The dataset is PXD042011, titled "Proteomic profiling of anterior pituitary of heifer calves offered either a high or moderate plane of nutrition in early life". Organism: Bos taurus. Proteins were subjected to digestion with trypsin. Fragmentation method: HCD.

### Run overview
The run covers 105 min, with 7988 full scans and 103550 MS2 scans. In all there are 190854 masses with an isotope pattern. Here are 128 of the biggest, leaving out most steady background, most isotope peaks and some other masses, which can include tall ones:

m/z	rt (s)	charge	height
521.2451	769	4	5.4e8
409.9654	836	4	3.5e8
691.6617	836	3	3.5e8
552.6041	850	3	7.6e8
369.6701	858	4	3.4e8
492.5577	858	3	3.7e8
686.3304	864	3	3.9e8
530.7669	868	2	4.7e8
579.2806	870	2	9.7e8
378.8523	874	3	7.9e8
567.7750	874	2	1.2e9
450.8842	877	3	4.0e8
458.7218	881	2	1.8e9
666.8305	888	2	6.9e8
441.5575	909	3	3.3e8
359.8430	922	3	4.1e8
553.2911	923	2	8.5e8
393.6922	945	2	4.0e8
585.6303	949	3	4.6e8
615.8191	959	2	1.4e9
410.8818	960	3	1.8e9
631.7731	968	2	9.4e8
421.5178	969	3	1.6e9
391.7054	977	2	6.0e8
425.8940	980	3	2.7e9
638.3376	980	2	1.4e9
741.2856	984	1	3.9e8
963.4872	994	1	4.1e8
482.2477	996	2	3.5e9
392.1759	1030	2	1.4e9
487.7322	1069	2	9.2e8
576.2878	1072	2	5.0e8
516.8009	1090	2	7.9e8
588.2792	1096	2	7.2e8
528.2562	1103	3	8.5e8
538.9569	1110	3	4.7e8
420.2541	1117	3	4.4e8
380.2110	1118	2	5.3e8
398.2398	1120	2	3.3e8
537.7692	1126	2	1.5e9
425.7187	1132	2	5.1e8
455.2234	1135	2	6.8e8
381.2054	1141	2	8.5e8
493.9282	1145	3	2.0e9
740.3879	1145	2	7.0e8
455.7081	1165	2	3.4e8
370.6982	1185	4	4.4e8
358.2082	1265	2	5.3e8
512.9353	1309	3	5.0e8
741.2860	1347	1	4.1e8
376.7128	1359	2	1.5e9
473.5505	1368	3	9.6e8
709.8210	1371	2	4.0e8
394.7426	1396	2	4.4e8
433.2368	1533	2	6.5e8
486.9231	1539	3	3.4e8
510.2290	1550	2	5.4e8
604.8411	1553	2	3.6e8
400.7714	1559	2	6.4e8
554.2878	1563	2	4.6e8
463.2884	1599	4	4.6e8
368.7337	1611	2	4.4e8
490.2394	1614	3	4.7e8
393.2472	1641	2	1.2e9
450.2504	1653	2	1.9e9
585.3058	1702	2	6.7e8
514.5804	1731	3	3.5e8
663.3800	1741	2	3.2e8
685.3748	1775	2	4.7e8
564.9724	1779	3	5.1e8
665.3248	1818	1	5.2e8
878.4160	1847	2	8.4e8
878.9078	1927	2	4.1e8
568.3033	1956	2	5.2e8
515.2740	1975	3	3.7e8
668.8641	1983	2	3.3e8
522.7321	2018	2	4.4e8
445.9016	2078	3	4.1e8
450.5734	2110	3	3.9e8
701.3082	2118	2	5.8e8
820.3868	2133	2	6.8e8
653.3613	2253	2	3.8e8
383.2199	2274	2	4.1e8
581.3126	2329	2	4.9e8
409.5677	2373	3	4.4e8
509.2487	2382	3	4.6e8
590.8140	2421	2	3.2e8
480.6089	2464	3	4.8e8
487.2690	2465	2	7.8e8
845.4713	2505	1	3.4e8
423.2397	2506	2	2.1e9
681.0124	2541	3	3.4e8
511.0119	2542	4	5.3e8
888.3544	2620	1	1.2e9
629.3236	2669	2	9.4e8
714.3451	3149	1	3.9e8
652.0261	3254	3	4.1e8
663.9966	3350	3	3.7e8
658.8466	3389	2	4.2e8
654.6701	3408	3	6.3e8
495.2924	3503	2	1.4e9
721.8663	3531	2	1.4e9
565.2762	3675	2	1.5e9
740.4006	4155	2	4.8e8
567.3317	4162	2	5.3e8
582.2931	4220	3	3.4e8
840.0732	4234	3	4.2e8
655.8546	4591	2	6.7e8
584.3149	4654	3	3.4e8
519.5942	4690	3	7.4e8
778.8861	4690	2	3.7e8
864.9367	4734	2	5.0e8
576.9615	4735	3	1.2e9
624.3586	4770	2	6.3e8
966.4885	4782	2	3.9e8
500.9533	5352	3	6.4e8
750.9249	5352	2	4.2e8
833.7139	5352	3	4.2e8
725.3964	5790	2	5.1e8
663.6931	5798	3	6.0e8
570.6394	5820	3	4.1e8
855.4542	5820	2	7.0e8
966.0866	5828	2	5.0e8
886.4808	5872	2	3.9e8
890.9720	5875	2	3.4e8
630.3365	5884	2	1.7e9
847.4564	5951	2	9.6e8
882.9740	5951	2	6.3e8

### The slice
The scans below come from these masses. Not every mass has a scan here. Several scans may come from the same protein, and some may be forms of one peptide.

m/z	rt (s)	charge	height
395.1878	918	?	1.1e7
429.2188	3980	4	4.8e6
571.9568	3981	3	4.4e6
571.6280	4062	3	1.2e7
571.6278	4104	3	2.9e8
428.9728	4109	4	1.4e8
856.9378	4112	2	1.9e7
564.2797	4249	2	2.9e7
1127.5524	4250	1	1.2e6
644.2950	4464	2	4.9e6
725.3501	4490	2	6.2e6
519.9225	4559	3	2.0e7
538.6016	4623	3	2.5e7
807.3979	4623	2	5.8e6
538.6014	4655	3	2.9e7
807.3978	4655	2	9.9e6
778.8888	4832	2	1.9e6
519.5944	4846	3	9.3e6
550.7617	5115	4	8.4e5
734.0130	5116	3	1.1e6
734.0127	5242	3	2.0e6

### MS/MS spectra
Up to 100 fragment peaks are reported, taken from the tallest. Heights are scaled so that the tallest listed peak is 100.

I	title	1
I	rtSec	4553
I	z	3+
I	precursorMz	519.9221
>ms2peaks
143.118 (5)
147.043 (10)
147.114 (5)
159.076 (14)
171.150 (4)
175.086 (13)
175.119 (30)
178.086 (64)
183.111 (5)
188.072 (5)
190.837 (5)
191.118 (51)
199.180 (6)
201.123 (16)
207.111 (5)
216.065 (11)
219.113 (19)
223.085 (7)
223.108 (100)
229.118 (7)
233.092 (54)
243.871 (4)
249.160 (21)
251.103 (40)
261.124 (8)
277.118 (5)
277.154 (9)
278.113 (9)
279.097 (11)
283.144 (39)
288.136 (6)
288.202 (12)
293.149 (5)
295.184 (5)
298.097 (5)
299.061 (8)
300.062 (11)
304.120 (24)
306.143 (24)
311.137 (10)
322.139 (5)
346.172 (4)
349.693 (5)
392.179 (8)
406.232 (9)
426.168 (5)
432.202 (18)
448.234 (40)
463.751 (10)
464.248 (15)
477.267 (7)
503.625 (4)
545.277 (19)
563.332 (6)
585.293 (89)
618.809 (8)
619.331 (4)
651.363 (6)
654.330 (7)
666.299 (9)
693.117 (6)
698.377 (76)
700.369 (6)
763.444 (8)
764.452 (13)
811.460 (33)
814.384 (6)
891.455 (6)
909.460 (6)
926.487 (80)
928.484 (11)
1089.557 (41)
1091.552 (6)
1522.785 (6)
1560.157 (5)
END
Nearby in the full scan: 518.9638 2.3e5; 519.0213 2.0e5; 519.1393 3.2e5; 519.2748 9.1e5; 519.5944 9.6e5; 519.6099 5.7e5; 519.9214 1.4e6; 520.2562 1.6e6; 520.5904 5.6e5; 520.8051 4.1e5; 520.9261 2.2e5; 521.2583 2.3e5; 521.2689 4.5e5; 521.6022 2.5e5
Peak identities: internal SA (159.076); y1 (175.119); internal AF-CO (191.118); internal N[Deamidated]L-CO (201.123); internal AF (219.113); a2 (223.108); internal N[Deamidated]L (229.118); b2-H2O (233.092); b2 (251.103); internal YN[Deamidated] (279.097); internal FY-CO (283.144); internal SAF-H2O (288.136); y2 (288.202); y4(2+) (293.149); internal HC[Carbamidomethyl] (298.097); internal SAF (306.143); internal FY (311.137); b3 (322.139); y5(2+) (349.693); internal YN[Deamidated]L (392.179); y6(2+) (406.232); internal FYN[Deamidated] (426.168); y3 (448.234); y7(2+) (463.751); y8(2+) (545.277); y4 (585.293); y9(2+) (618.809); y10(2+) (654.330); y5 (698.377); y6 (811.460); y7-NH3 (909.460); y7 (926.487); y8 (1089.557)
Interpretation: YSAFYN[Deamidated]LLHC[Carbamidomethyl]LR, probability 99%
Protein: Prolactin (PRL, P01239)

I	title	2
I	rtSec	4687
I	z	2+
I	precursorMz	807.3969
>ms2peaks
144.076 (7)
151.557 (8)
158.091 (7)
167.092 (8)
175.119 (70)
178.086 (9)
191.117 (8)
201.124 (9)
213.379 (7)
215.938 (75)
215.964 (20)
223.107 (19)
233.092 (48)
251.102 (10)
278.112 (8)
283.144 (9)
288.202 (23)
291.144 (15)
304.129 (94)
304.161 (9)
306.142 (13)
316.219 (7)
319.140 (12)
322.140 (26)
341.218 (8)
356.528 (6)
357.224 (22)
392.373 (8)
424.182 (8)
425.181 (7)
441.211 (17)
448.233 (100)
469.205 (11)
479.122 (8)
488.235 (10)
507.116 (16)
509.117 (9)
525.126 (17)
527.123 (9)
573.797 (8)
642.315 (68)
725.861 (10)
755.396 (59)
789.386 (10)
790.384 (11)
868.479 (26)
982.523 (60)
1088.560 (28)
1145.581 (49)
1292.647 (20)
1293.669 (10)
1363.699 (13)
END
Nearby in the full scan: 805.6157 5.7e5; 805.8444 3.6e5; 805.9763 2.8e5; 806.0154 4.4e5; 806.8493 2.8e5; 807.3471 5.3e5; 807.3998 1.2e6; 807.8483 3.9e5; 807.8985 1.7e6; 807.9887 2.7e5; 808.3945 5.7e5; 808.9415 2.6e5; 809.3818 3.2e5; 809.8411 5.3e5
Against scan 1, the neutral mass is about 56.03 Da heavier. Recurring here: that scan's b2, b3, y1, y2 and y3. Moved by the same mass: scan 1's y7 to 982.523, y8 to 1145.581.
Peak identities: y1-NH3 (158.091); y1 (175.119); a2 (223.107); b2-H2O (233.092); b2 (251.102); internal YN (278.112); y2 (288.202); b3-H2O (304.129); internal SAF (306.142); b3 (322.140); internal NLL (341.218); internal FYN (425.181); a4 (441.211); y3 (448.233); b4 (469.205); y4 (642.315); y11(2+) (725.861); y5 (755.396); y6 (868.479); y7 (982.523); y8 (1145.581); y9 (1292.647); y10 (1363.699)
Interpretation: YSAFYNLLH[Carbamidomethyl]C[Carbamidomethyl]LR, probability 90%
Protein: Prolactin (PRL, P01239)

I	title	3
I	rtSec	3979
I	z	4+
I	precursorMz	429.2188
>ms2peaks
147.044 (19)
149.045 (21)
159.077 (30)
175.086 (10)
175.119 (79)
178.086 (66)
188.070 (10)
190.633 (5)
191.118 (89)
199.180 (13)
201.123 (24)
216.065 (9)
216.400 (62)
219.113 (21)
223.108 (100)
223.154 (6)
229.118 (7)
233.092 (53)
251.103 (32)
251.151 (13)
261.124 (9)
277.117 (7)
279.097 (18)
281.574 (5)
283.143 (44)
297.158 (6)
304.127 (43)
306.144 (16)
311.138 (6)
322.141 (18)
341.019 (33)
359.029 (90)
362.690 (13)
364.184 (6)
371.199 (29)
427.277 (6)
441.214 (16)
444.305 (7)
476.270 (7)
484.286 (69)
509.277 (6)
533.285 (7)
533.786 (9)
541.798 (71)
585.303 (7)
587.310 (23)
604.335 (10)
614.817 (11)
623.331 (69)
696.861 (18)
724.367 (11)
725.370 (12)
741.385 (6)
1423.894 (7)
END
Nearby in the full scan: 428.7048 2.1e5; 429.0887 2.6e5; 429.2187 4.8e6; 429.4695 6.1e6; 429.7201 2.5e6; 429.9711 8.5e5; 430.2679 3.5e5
Compared with scan 1, this peptide measures about 156.10 Da heavier. The peaks in common include that scan's b2, b3 and y1. Moved by the same mass, divided by the ion's charge: that scan's y2 to 444.305 (y3 here), y3 to 604.335 (y4 here), y4 to 741.385 (y5 here), y4(2+) to 371.199 (y5(2+) here), y6(2+) to 484.286 (y7(2+) here).
Peak identities: internal SA (159.077); y1 (175.119); internal AF-CO (191.118); internal N[Deamidated]L-CO (201.123); internal AF (219.113); a2 (223.108); internal LH-CO (223.154); internal N[Deamidated]L (229.118); b2-H2O (233.092); b2 (251.103); internal LH (251.151); internal YN[Deamidated] (279.097); internal FY-CO (283.143); b3-H2O (304.127); internal SAF (306.144); internal FY (311.138); b3 (322.141); y5-NH3(2+) (362.690); y5(2+) (371.199); y3-NH3 (427.277); y3 (444.305); y7(2+) (484.286); y8-NH3(2+) (533.285); y8-NH3(2+) iso1 (533.786); y8(2+) (541.798); y4-NH3 (587.310); y4 (604.335); y9-NH3(2+) (614.817); y9(2+) (623.331); y10(2+) (696.861); y5-NH3 (724.367); y5 (741.385)
Interpretation: YSAFYN[Deamidated]LLHC[Carbamidomethyl]LRR, probability 99%
Protein: Prolactin (PRL, P01239)

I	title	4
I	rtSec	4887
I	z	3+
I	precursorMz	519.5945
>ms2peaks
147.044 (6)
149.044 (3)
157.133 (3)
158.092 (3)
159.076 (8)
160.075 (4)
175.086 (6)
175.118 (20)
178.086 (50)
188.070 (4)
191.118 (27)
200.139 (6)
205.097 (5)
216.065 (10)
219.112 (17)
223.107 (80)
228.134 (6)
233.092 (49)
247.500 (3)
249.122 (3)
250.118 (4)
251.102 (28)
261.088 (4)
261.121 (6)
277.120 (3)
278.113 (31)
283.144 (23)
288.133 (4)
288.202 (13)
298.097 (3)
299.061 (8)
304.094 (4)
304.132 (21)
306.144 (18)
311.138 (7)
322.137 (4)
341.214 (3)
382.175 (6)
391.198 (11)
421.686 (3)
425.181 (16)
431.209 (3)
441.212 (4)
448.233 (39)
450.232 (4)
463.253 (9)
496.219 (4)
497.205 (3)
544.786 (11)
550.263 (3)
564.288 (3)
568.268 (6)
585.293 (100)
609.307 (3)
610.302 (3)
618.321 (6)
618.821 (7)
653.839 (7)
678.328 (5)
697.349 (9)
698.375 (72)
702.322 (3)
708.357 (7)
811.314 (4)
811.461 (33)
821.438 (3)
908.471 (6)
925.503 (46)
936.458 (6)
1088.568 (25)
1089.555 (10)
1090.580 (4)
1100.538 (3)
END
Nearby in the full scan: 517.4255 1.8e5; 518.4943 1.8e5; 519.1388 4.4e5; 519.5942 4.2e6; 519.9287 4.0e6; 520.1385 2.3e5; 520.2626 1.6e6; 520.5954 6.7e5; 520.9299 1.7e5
Compared with scan 2, the neutral mass is about 57.02 Da lighter. Recurring here: that scan's b2, b3, y1, y2 and y3. Moved by the same mass: scan 2's y4 to 585.293, y5 to 698.375, y6 to 811.461, y7 to 925.503, y8 to 1088.568.
Peak identities: y1-NH3 (158.092); internal SA (159.076); y1 (175.118); internal AF-CO (191.118); internal NL-CO (200.139); internal AF (219.112); a2 (223.107); internal NL (228.134); b2-H2O (233.092); internal YN-CO (250.118); b2 (251.102); internal YN (278.113); internal FY-CO (283.144); internal SAF-H2O (288.133); y2 (288.202); internal HC[Carbamidomethyl] (298.097); b3-H2O (304.132); internal SAF (306.144); internal FY (311.138); b3 (322.137); internal AFY (382.175); internal YNL (391.198); internal FYN (425.181); y3-NH3 (431.209); y3 (448.233); y7(2+) (463.253); internal AFYN (496.219); y8(2+) (544.786); y4-NH3 (568.268); y4 (585.293); y9(2+) (618.321); y9(2+) iso1 (618.821); y10(2+) (653.839); y11(2+) (697.349); y5 (698.375); y6 (811.461); y7-NH3 (908.471); y7 (925.503); y8 (1088.568)
Interpretation: YSAFYNLLHC[Carbamidomethyl]LR, probability 99%
Protein: Prolactin (PRL, P01239)

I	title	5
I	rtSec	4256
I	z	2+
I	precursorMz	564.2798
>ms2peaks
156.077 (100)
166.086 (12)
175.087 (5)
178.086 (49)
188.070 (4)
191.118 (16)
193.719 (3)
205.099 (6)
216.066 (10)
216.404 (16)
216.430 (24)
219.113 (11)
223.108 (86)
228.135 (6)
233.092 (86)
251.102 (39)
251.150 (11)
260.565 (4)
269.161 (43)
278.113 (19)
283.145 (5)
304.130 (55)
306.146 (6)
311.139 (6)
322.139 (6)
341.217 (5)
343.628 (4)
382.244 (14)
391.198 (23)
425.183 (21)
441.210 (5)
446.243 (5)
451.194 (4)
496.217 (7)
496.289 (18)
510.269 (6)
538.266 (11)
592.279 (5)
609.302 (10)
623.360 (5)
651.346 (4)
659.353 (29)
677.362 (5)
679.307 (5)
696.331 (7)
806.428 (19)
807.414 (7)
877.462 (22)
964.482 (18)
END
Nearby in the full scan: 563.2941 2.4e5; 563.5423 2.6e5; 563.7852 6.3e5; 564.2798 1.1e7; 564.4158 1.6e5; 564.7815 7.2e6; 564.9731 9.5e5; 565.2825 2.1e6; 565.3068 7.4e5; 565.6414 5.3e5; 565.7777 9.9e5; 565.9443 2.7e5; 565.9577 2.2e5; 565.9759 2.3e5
Compared with scan 4, this peptide measures about 429.22 Da lighter. Shared peaks include scan 4's b2 and b3. Shifted by that mass: that scan's y4 to 156.077 (y1 here), y5 to 269.161 (y2 here), y6 to 382.244 (y3 here), y7 to 496.289 (y4 here), y8 to 659.353 (y5 here).
Peak identities: y1 (156.077); internal AF-CO (191.118); internal AF (219.113); a2 (223.108); internal NL (228.135); b2-H2O (233.092); b2 (251.102); y2-H2O (251.150); y2 (269.161); internal YN (278.113); internal FY-CO (283.145); b3-H2O (304.130); internal SAF (306.146); internal FY (311.139); b3 (322.139); internal NLL (341.217); y3 (382.244); internal YNL (391.198); internal FYN (425.183); b4-H2O (451.194); internal AFYN (496.217); y4 (496.289); internal FYNL (538.266); y5 (659.353); y6 (806.428); y7 (877.462); y8 (964.482)
Interpretation: YSAFYNLLH, probability 99%
Protein: Prolactin (PRL, P01239)

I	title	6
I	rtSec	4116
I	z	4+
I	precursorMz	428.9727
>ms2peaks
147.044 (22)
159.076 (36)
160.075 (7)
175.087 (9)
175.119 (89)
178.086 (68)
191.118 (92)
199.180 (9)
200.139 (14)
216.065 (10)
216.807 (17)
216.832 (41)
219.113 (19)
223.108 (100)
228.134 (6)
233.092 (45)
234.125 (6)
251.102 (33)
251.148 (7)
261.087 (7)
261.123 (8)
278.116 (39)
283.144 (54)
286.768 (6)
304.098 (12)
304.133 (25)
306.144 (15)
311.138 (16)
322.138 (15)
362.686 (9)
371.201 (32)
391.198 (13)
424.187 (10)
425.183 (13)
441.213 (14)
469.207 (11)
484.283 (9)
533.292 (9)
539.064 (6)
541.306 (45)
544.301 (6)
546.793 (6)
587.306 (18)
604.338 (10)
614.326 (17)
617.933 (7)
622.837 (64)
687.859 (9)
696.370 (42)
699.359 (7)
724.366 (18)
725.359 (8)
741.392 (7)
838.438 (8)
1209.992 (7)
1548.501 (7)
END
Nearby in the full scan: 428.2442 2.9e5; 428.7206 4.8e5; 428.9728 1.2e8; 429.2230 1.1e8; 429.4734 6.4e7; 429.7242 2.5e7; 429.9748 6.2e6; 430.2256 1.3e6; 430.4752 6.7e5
Against scan 3, this peptide measures about 0.98 Da lighter. The peaks in common include that scan's b2, b3, y1, y4, y5, y5(2+) and y7(2+). Shifted by that mass, divided by the ion's charge: that scan's y8(2+) to 541.306, y9(2+) to 622.837, y10(2+) to 696.370.
Peak identities: internal SA (159.076); y1 (175.119); internal AF-CO (191.118); internal NL-CO (200.139); internal AF (219.113); a2 (223.108); internal NL (228.134); b2-H2O (233.092); b2 (251.102); internal LH (251.148); internal YN (278.116); internal FY-CO (283.144); b3-H2O (304.133); internal SAF (306.144); internal FY (311.138); b3 (322.138); y5-NH3(2+) (362.686); y5(2+) (371.201); internal YNL (391.198); internal FYN (425.183); a4 (441.213); b4 (469.207); y7(2+) (484.283); y8(2+) (541.306); y4-NH3 (587.306); y4 (604.338); y9-NH3(2+) (614.326); y9(2+) (622.837); y10-NH3(2+) (687.859); y10(2+) (696.370); y5-NH3 (724.366); y5 (741.392)
Interpretation: YSAFYNLLHC[Carbamidomethyl]LRR, probability 99%
Protein: Prolactin (PRL, P01239)

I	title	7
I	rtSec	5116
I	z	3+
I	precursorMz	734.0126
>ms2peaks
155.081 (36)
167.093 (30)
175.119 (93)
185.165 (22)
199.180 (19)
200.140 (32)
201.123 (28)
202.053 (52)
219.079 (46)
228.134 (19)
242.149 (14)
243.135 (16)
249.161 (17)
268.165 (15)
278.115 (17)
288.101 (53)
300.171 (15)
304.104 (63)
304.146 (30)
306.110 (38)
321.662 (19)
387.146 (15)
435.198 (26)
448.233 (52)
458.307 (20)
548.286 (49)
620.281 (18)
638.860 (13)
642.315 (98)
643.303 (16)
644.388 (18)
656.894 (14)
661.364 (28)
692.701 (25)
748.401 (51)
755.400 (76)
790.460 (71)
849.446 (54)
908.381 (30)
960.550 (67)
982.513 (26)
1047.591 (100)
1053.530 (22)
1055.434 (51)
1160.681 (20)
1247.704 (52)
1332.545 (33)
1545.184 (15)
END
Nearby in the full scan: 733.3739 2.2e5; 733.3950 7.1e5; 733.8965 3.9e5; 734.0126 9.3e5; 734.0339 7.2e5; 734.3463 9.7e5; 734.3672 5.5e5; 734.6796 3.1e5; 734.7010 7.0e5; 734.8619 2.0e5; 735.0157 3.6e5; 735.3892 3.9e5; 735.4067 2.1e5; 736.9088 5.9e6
Relative to scan 2, this peptide measures about 586.24 Da heavier. Shared peaks include scan 2's y1, y3, y4, y5 and y7. Moved by the same mass: scan 2's b3 to 908.381 (b8 here), b4 to 1055.434 (b9 here).
Peak identities: y1 (175.119); y4(2+) (321.662); y3 (448.233); y4 (642.315); y5 (755.400); b8 (908.381); y7 (982.513); b9 (1055.434); b11 (1332.545)
Interpretation: DEDARYSAFYNLLH[Carbamidomethyl]C[Carbamidomethyl]LR, probability 90%
Protein: Prolactin (PRL, P01239)

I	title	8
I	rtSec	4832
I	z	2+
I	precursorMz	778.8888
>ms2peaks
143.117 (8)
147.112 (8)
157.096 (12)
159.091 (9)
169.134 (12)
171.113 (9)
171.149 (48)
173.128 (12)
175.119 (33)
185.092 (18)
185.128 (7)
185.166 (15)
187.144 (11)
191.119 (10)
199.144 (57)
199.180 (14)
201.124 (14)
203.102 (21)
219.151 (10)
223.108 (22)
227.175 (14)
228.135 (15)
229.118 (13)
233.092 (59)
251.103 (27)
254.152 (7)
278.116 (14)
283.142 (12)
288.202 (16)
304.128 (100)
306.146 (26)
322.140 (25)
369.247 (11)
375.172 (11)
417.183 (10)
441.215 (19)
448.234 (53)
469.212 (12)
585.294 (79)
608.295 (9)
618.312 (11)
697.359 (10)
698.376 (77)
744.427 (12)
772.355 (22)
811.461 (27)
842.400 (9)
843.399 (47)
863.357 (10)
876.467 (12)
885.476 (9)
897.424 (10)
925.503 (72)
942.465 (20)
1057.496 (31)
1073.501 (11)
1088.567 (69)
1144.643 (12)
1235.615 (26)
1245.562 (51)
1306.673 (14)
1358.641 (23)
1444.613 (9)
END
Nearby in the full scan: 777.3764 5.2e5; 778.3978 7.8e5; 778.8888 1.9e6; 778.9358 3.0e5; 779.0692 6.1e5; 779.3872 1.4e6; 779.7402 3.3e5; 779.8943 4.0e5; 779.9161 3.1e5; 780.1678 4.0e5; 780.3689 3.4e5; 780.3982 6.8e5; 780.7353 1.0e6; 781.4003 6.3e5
Same neutral mass as scan 4, at another charge. Shared peaks include that scan's y2, y3, y4, y5, y6, y7, y8 and y11(2+).
Peak identities: y1 (175.119); internal LL-CO (199.180); a2 (223.108); internal LL (227.175); internal NL (228.135); b2-H2O (233.092); b2 (251.103); internal YN (278.116); y2 (288.202); b3-H2O (304.128); internal SAF (306.146); b3 (322.140); a4 (441.215); y3 (448.234); b4 (469.212); y4 (585.294); y11(2+) (697.359); y5 (698.376); y6 (811.461); y7 (925.503); y8 (1088.567); y10 (1306.673)
Interpretation: YSAFYNLLHC[Carbamidomethyl]LR, probability 99%
Protein: Prolactin (PRL, P01239)

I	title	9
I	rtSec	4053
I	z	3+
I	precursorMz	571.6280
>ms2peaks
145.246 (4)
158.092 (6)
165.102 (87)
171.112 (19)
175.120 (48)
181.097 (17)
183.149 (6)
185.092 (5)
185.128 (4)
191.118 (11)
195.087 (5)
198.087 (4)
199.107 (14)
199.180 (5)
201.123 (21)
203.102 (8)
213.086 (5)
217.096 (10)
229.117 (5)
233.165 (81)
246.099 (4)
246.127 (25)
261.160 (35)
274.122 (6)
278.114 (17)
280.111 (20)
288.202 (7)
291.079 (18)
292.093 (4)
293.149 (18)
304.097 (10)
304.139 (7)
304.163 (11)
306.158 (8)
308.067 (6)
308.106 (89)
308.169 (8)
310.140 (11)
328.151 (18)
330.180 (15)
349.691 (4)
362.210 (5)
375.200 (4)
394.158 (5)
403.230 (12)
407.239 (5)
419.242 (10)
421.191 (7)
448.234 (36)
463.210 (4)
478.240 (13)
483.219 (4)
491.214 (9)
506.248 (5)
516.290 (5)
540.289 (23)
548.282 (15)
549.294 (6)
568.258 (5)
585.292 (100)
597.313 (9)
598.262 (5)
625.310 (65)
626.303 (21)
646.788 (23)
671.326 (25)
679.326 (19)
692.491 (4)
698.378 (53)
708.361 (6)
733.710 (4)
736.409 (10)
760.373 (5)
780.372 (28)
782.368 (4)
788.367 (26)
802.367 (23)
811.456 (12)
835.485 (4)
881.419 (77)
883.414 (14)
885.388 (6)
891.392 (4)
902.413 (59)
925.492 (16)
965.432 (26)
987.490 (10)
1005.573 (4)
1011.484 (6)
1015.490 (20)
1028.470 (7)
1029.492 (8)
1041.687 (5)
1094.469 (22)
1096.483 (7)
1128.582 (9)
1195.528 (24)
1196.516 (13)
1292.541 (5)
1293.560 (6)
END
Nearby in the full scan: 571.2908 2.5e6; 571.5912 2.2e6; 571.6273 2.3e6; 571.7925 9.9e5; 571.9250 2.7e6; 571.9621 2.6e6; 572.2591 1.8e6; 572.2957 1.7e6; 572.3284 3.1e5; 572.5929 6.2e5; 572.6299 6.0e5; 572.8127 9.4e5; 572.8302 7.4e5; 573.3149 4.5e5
Relative to scan 2, the neutral mass is about 99.08 Da heavier. The peaks in common include that scan's y1, y2 and y3.
Peak identities: y1-NH3 (158.092); y1 (175.120); y2 (288.202); y4(2+) (293.149); y5(2+) (349.691); y3 (448.234); b4 (478.240); y4-NH3 (568.258); y4 (585.292); a5 (597.313); b5 (625.310); y5 (698.378); a6 (760.373); b6 (788.367); y6 (811.456); b7-NH3 (885.388); b7 (902.413); y7 (925.492); b8 (1015.490); b9 (1128.582)
Interpretation: RYSAFYNLLHC[Carbamidomethyl]LR, probability 99%
Protein: Prolactin (PRL, P01239)

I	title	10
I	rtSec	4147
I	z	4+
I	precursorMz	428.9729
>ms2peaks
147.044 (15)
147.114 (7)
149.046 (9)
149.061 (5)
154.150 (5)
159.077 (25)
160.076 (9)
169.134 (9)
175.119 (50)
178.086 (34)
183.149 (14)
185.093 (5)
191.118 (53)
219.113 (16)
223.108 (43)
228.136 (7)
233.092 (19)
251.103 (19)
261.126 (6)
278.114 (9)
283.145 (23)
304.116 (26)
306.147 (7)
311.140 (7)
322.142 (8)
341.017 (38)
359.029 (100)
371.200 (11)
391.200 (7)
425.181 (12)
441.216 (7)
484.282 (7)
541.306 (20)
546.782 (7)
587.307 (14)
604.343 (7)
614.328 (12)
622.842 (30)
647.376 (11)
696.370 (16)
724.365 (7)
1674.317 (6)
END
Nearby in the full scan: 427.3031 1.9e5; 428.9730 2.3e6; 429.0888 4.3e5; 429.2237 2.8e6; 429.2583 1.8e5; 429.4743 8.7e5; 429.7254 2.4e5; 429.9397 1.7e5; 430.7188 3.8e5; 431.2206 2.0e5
Same precursor as scan 6. Recurring here: that scan's b3, y1, y4, y5(2+), y7(2+), y8(2+), y9(2+) and y10(2+).
Peak identities: y1 (175.119); a2 (223.108); b2-H2O (233.092); b2 (251.103); internal SAF (306.147); b3 (322.142); y5(2+) (371.200); internal YNL (391.200); internal FYN (425.181); y7(2+) (484.282); y8(2+) (541.306); y4-NH3 (587.307); y4 (604.343); y9-NH3(2+) (614.328); y9(2+) (622.842); y10(2+) (696.370); y5-NH3 (724.365)
Interpretation: YSAFYNLLHC[Carbamidomethyl]LRR, probability 99%
Protein: Prolactin (PRL, P01239)

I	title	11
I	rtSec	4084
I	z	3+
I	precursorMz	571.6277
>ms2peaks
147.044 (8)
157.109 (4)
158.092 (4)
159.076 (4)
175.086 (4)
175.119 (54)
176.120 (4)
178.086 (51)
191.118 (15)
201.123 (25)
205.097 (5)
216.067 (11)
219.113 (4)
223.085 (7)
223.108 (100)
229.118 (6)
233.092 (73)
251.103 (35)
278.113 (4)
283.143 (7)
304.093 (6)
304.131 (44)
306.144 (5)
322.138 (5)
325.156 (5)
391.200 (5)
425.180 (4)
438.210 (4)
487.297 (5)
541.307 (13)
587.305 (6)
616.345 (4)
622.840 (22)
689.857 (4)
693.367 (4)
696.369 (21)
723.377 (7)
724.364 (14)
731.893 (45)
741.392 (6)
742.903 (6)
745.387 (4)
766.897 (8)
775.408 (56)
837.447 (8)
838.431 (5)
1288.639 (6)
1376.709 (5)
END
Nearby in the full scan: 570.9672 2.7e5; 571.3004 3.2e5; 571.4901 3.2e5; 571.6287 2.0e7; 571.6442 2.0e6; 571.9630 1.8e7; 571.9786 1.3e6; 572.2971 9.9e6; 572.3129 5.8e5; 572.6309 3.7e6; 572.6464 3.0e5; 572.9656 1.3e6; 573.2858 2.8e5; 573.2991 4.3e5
Same neutral mass as scan 6, at another charge. Recurring here: scan 6's b2, b3, y1, y5, y8(2+), y9(2+) and y10(2+).
Peak identities: y1-H2O (157.109); y1-NH3 (158.092); internal SA (159.076); y1 (175.119); y1 iso1 (176.120); internal AF-CO (191.118); internal AF (219.113); a2 (223.108); b2-H2O (233.092); b2 (251.103); internal YN (278.113); b3-H2O (304.131); internal SAF (306.144); b3 (322.138); internal YNL (391.200); internal FYN (425.180); y8(2+) (541.307); y4-NH3 (587.305); y9(2+) (622.840); y10(2+) (696.369); y11-NH3(2+) (723.377); y5-NH3 (724.364); y11(2+) (731.893); y5 (741.392); y12-NH3(2+) (766.897); y12(2+) (775.408); y6-NH3 (837.447)
Interpretation: YSAFYNLLHC[Carbamidomethyl]LRR, probability 99%
Protein: Prolactin (PRL, P01239)

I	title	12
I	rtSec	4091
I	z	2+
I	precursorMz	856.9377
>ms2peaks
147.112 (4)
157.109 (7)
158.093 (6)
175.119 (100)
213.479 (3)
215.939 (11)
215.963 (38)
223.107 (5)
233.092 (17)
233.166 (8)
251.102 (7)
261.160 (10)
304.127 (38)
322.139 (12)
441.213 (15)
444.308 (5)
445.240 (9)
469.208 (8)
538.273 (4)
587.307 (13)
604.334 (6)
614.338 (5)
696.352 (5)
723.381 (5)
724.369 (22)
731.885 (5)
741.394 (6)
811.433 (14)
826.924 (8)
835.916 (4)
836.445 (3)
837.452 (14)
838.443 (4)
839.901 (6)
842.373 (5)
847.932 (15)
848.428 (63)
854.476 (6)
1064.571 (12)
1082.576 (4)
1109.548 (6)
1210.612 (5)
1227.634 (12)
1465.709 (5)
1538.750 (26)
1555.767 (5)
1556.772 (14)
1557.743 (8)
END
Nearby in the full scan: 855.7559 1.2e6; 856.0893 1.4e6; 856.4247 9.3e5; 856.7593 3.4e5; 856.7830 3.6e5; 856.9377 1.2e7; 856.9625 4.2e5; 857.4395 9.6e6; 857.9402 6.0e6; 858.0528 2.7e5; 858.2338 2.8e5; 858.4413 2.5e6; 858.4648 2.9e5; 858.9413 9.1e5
The same neutral mass as scan 11, at another charge and at about the same time. Shared peaks include that scan's b2, b3, y1, y5 and y11(2+).
Peak identities: y1-H2O (157.109); y1-NH3 (158.093); y1 (175.119); a2 (223.107); b2-H2O (233.092); b2 (251.102); b3-H2O (304.127); b3 (322.139); a4 (441.213); y3 (444.308); b4 (469.208); y4-NH3 (587.307); y4 (604.334); y11-NH3(2+) (723.381); y5-NH3 (724.369); y11(2+) (731.885); y5 (741.394); y6-NH3 (837.452); b7-NH3 (842.373); precursor-H2O(2+) (847.932); precursor-NH3(2+) (848.428); y6 (854.476); y8-NH3 (1064.571); b9 (1109.548); y9-NH3 (1227.634); b12 (1538.750)
Interpretation: YSAFYNLLHC[Carbamidomethyl]LRR, probability 99%
Protein: Prolactin (PRL, P01239)

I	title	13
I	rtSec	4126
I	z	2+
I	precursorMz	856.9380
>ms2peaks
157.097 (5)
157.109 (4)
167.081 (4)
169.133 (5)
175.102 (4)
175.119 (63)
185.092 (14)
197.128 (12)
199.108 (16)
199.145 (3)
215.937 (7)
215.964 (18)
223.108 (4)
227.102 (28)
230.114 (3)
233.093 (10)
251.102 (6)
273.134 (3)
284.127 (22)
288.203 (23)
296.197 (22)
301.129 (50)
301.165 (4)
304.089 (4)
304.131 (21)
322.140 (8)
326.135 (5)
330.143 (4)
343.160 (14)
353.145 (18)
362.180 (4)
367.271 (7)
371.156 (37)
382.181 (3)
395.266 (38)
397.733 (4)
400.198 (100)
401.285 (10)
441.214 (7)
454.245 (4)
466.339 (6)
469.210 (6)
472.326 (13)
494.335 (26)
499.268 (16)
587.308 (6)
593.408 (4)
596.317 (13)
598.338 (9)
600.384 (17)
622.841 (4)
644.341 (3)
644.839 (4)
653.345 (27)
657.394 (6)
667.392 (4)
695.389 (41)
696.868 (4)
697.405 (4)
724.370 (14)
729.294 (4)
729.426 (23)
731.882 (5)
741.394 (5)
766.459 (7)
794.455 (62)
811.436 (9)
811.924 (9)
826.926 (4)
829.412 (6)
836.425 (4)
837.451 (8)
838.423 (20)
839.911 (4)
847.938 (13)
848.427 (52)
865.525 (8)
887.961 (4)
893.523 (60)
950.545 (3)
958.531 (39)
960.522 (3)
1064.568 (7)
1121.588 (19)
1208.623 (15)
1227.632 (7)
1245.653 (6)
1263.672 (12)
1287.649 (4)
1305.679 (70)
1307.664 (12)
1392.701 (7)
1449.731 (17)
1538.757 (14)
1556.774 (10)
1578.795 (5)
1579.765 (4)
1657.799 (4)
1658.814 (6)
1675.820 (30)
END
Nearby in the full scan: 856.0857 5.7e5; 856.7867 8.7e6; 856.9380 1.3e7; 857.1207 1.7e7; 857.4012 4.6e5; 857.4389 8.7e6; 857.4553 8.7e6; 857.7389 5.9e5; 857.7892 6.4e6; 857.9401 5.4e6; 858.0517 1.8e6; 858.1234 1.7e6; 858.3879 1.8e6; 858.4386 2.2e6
Same neutral mass as scan 11, in a different charge state. Recurring here: that scan's b2, b3, y1, y5 and y9(2+).
Peak identities: y1-H2O (157.109); y1 (175.119); a2 (223.108); b2-H2O (233.093); b2 (251.102); b3-H2O (304.131); b3 (322.140); a4 (441.214); b4 (469.210); y4-NH3 (587.308); y9(2+) (622.841); y5-NH3 (724.370); b6-NH3 (729.294); y5 (741.394); y6-NH3 (837.451); precursor-H2O(2+) (847.938); precursor-NH3(2+) (848.427); y9-NH3 (1227.632); b12 (1538.757)
Interpretation: YSAFYNLLHC[Carbamidomethyl]LRR, probability 90%
Protein: Prolactin (PRL, P01239)

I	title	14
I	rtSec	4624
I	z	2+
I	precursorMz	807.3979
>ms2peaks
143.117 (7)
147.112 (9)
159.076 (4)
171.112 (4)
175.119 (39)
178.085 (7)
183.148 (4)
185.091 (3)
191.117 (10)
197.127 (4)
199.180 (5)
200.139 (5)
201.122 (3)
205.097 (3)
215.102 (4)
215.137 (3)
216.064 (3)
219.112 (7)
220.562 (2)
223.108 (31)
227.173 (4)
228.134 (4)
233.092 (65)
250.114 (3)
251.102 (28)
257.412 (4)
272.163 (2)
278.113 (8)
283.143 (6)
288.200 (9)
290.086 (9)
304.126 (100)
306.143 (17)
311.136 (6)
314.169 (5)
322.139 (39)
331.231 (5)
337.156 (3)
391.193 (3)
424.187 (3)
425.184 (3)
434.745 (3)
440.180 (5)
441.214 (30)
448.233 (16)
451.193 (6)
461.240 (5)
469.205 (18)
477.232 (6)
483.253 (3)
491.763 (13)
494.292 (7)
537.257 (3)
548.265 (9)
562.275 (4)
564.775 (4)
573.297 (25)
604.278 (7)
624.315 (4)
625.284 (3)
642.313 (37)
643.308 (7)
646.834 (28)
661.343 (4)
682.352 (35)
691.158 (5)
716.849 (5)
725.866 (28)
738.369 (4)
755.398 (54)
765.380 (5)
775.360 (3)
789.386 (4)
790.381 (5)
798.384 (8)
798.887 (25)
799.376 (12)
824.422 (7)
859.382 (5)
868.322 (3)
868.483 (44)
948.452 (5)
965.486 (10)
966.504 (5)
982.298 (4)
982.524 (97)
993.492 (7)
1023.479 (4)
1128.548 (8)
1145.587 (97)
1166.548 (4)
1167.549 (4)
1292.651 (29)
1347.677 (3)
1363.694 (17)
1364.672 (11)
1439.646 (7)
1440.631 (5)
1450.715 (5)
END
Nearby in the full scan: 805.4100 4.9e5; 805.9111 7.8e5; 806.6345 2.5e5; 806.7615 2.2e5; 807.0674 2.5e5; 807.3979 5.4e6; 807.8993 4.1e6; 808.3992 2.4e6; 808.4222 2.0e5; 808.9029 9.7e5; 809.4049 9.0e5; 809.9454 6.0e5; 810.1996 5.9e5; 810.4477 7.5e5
Same precursor as scan 2. Recurring here: that scan's y4, y5, y6, y7, y8, y9, y10 and y11(2+).
Peak identities: internal SA (159.076); y1 (175.119); internal AF-CO (191.117); internal LL-CO (199.180); internal NL-CO (200.139); internal AF (219.112); a2 (223.108); internal LL (227.173); internal NL (228.134); b2-H2O (233.092); b2 (251.102); internal YN (278.113); internal FY-CO (283.143); y2 (288.200); b3-H2O (304.126); internal SAF (306.143); internal FY (311.136); b3 (322.139); internal FYN (425.184); y6(2+) (434.745); a4 (441.214); y3 (448.233); b4-H2O (451.193); b4 (469.205); y7-NH3(2+) (483.253); y7(2+) (491.763); y8(2+) (573.297); y4-NH3 (625.284); y4 (642.313); y9(2+) (646.834); y10(2+) (682.352); y11(2+) (725.866); y5-NH3 (738.369); y5 (755.398); precursor-NH3(2+) (798.887); y6 (868.483); y7 (982.524); y8 (1145.587); y9 (1292.651); y10 (1363.694); y11 (1450.715)
Interpretation: YSAFYNLLH[Carbamidomethyl]C[Carbamidomethyl]LR, probability 90%
Protein: Prolactin (PRL, P01239)

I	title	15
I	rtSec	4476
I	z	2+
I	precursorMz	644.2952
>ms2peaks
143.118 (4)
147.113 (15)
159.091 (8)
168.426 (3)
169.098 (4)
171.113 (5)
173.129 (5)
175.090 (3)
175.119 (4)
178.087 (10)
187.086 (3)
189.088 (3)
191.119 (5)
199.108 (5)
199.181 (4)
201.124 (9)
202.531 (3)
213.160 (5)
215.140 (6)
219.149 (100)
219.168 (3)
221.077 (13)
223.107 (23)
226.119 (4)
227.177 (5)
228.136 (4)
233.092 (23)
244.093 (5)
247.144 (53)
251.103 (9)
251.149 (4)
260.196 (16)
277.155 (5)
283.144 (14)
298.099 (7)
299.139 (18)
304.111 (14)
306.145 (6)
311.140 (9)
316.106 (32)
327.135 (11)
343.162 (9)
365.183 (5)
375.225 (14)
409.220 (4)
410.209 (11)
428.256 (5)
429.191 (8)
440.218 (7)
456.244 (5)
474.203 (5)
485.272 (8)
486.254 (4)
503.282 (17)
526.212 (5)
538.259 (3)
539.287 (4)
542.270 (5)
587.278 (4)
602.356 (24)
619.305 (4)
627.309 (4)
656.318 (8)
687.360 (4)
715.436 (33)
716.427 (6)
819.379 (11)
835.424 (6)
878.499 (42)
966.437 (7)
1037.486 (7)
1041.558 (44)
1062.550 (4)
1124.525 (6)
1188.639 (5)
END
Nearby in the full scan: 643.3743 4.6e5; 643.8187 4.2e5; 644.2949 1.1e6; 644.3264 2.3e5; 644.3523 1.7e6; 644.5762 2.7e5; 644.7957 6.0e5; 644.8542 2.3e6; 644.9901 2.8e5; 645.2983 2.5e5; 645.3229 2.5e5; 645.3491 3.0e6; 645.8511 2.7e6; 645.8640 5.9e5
Compared with scan 5, the neutral mass is about 160.03 Da heavier. Shared peaks include scan 5's b2. Moved by the same mass: scan 5's y1 to 316.106 (y2 here), y2 to 429.191 (y3 here), y3 to 542.270 (y4 here), y4 to 656.318 (y5 here), y5 to 819.379 (y6 here).
Peak identities: a2 (223.107); b2-H2O (233.092); b2 (251.103); y2 (316.106); y3 (429.191); y4 (542.270); y5 (656.318); y6 (819.379); y8 (1037.486); y9 (1124.525)
Interpretation: YSAFYNLLHC[Carbamidomethyl], probability 99%
Protein: Prolactin (PRL, P01239)

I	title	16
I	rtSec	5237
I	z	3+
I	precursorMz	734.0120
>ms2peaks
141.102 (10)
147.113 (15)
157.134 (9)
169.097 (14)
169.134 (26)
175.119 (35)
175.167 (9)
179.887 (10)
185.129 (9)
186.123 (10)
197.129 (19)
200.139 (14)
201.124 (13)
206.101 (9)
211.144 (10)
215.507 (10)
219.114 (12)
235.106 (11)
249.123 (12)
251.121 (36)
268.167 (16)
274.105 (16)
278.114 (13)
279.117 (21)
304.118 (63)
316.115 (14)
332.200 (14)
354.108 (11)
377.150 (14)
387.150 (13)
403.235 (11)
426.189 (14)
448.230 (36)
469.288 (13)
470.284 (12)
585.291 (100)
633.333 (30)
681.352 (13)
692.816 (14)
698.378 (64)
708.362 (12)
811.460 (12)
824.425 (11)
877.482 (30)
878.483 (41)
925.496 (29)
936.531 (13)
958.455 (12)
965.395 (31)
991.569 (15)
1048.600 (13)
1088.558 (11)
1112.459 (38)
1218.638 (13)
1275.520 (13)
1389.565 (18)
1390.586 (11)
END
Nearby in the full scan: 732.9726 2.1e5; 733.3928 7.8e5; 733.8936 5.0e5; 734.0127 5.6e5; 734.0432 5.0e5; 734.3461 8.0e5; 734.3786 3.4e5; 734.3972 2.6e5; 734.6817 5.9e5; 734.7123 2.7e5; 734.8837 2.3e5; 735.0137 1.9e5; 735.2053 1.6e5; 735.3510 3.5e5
Peak identities: y1 (175.119); a2 (274.105); internal EDA (316.115); y3 (448.230); y4 (585.291); y5-NH3 (681.352); y5 (698.378); y6 (811.460); y7 (925.496); b8 (965.395); y8 (1088.558); b9 (1112.459); b10 (1275.520); b11 (1389.565)
Interpretation: [Carbamidomethyl]-DEDARYSAFYNLLHC[Carbamidomethyl]LR, probability 25%; alternatively DE[Carbamidomethyl]DARYSAFYNLLHC[Carbamidomethyl]LR, probability 20%; alternatively D[Carbamidomethyl]EDARYSAFYNLLHC[Carbamidomethyl]LR, probability 10%; alternatively DED[Carbamidomethyl]ARYSAFYNLLHC[Carbamidomethyl]LR, probability 5%
Positional isomers that this scan does not fully resolve.
Protein: Prolactin (PRL, P01239), if the peptide is right

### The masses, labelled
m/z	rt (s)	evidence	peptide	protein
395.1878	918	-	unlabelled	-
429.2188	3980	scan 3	YSAFYN[Deamidated]LLHC[Carbamidomethyl]LRR	PRL
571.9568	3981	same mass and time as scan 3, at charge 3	YSAFYN[Deamidated]LLHC[Carbamidomethyl]LRR	PRL
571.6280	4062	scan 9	RYSAFYNLLHC[Carbamidomethyl]LR	PRL
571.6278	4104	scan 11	YSAFYNLLHC[Carbamidomethyl]LRR	PRL
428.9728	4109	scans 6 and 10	YSAFYNLLHC[Carbamidomethyl]LRR	PRL
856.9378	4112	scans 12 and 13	YSAFYNLLHC[Carbamidomethyl]LRR	PRL
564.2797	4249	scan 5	YSAFYNLLH	PRL
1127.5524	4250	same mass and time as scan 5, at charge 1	YSAFYNLLH	PRL
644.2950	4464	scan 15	YSAFYNLLHC[Carbamidomethyl]	PRL
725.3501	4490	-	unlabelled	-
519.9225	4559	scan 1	YSAFYN[Deamidated]LLHC[Carbamidomethyl]LR	PRL
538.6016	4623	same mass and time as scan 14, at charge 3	YSAFYNLLH[Carbamidomethyl]C[Carbamidomethyl]LR	PRL
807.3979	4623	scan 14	YSAFYNLLH[Carbamidomethyl]C[Carbamidomethyl]LR	PRL
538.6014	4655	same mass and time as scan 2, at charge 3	YSAFYNLLH[Carbamidomethyl]C[Carbamidomethyl]LR	PRL
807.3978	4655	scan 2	YSAFYNLLH[Carbamidomethyl]C[Carbamidomethyl]LR	PRL
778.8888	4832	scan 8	YSAFYNLLHC[Carbamidomethyl]LR	PRL
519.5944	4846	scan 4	YSAFYNLLHC[Carbamidomethyl]LR	PRL
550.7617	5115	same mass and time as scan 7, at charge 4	DEDARYSAFYNLLH[Carbamidomethyl]C[Carbamidomethyl]LR	PRL
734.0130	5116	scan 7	DEDARYSAFYNLLH[Carbamidomethyl]C[Carbamidomethyl]LR	PRL
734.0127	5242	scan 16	[Carbamidomethyl]-DEDARYSAFYNLLHC[Carbamidomethyl]LR (only a guess)	PRL, if the peptide is right

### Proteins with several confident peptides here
- Scans 1, 2, 3, 4, 5, 6, 7, 8, 9, 10, 11, 12, 13, 14 and 15: 6 peptides of Prolactin (PRL, P01239). These scans cover residues 190-207 of its 229 residues. Scan 16 may belong here too.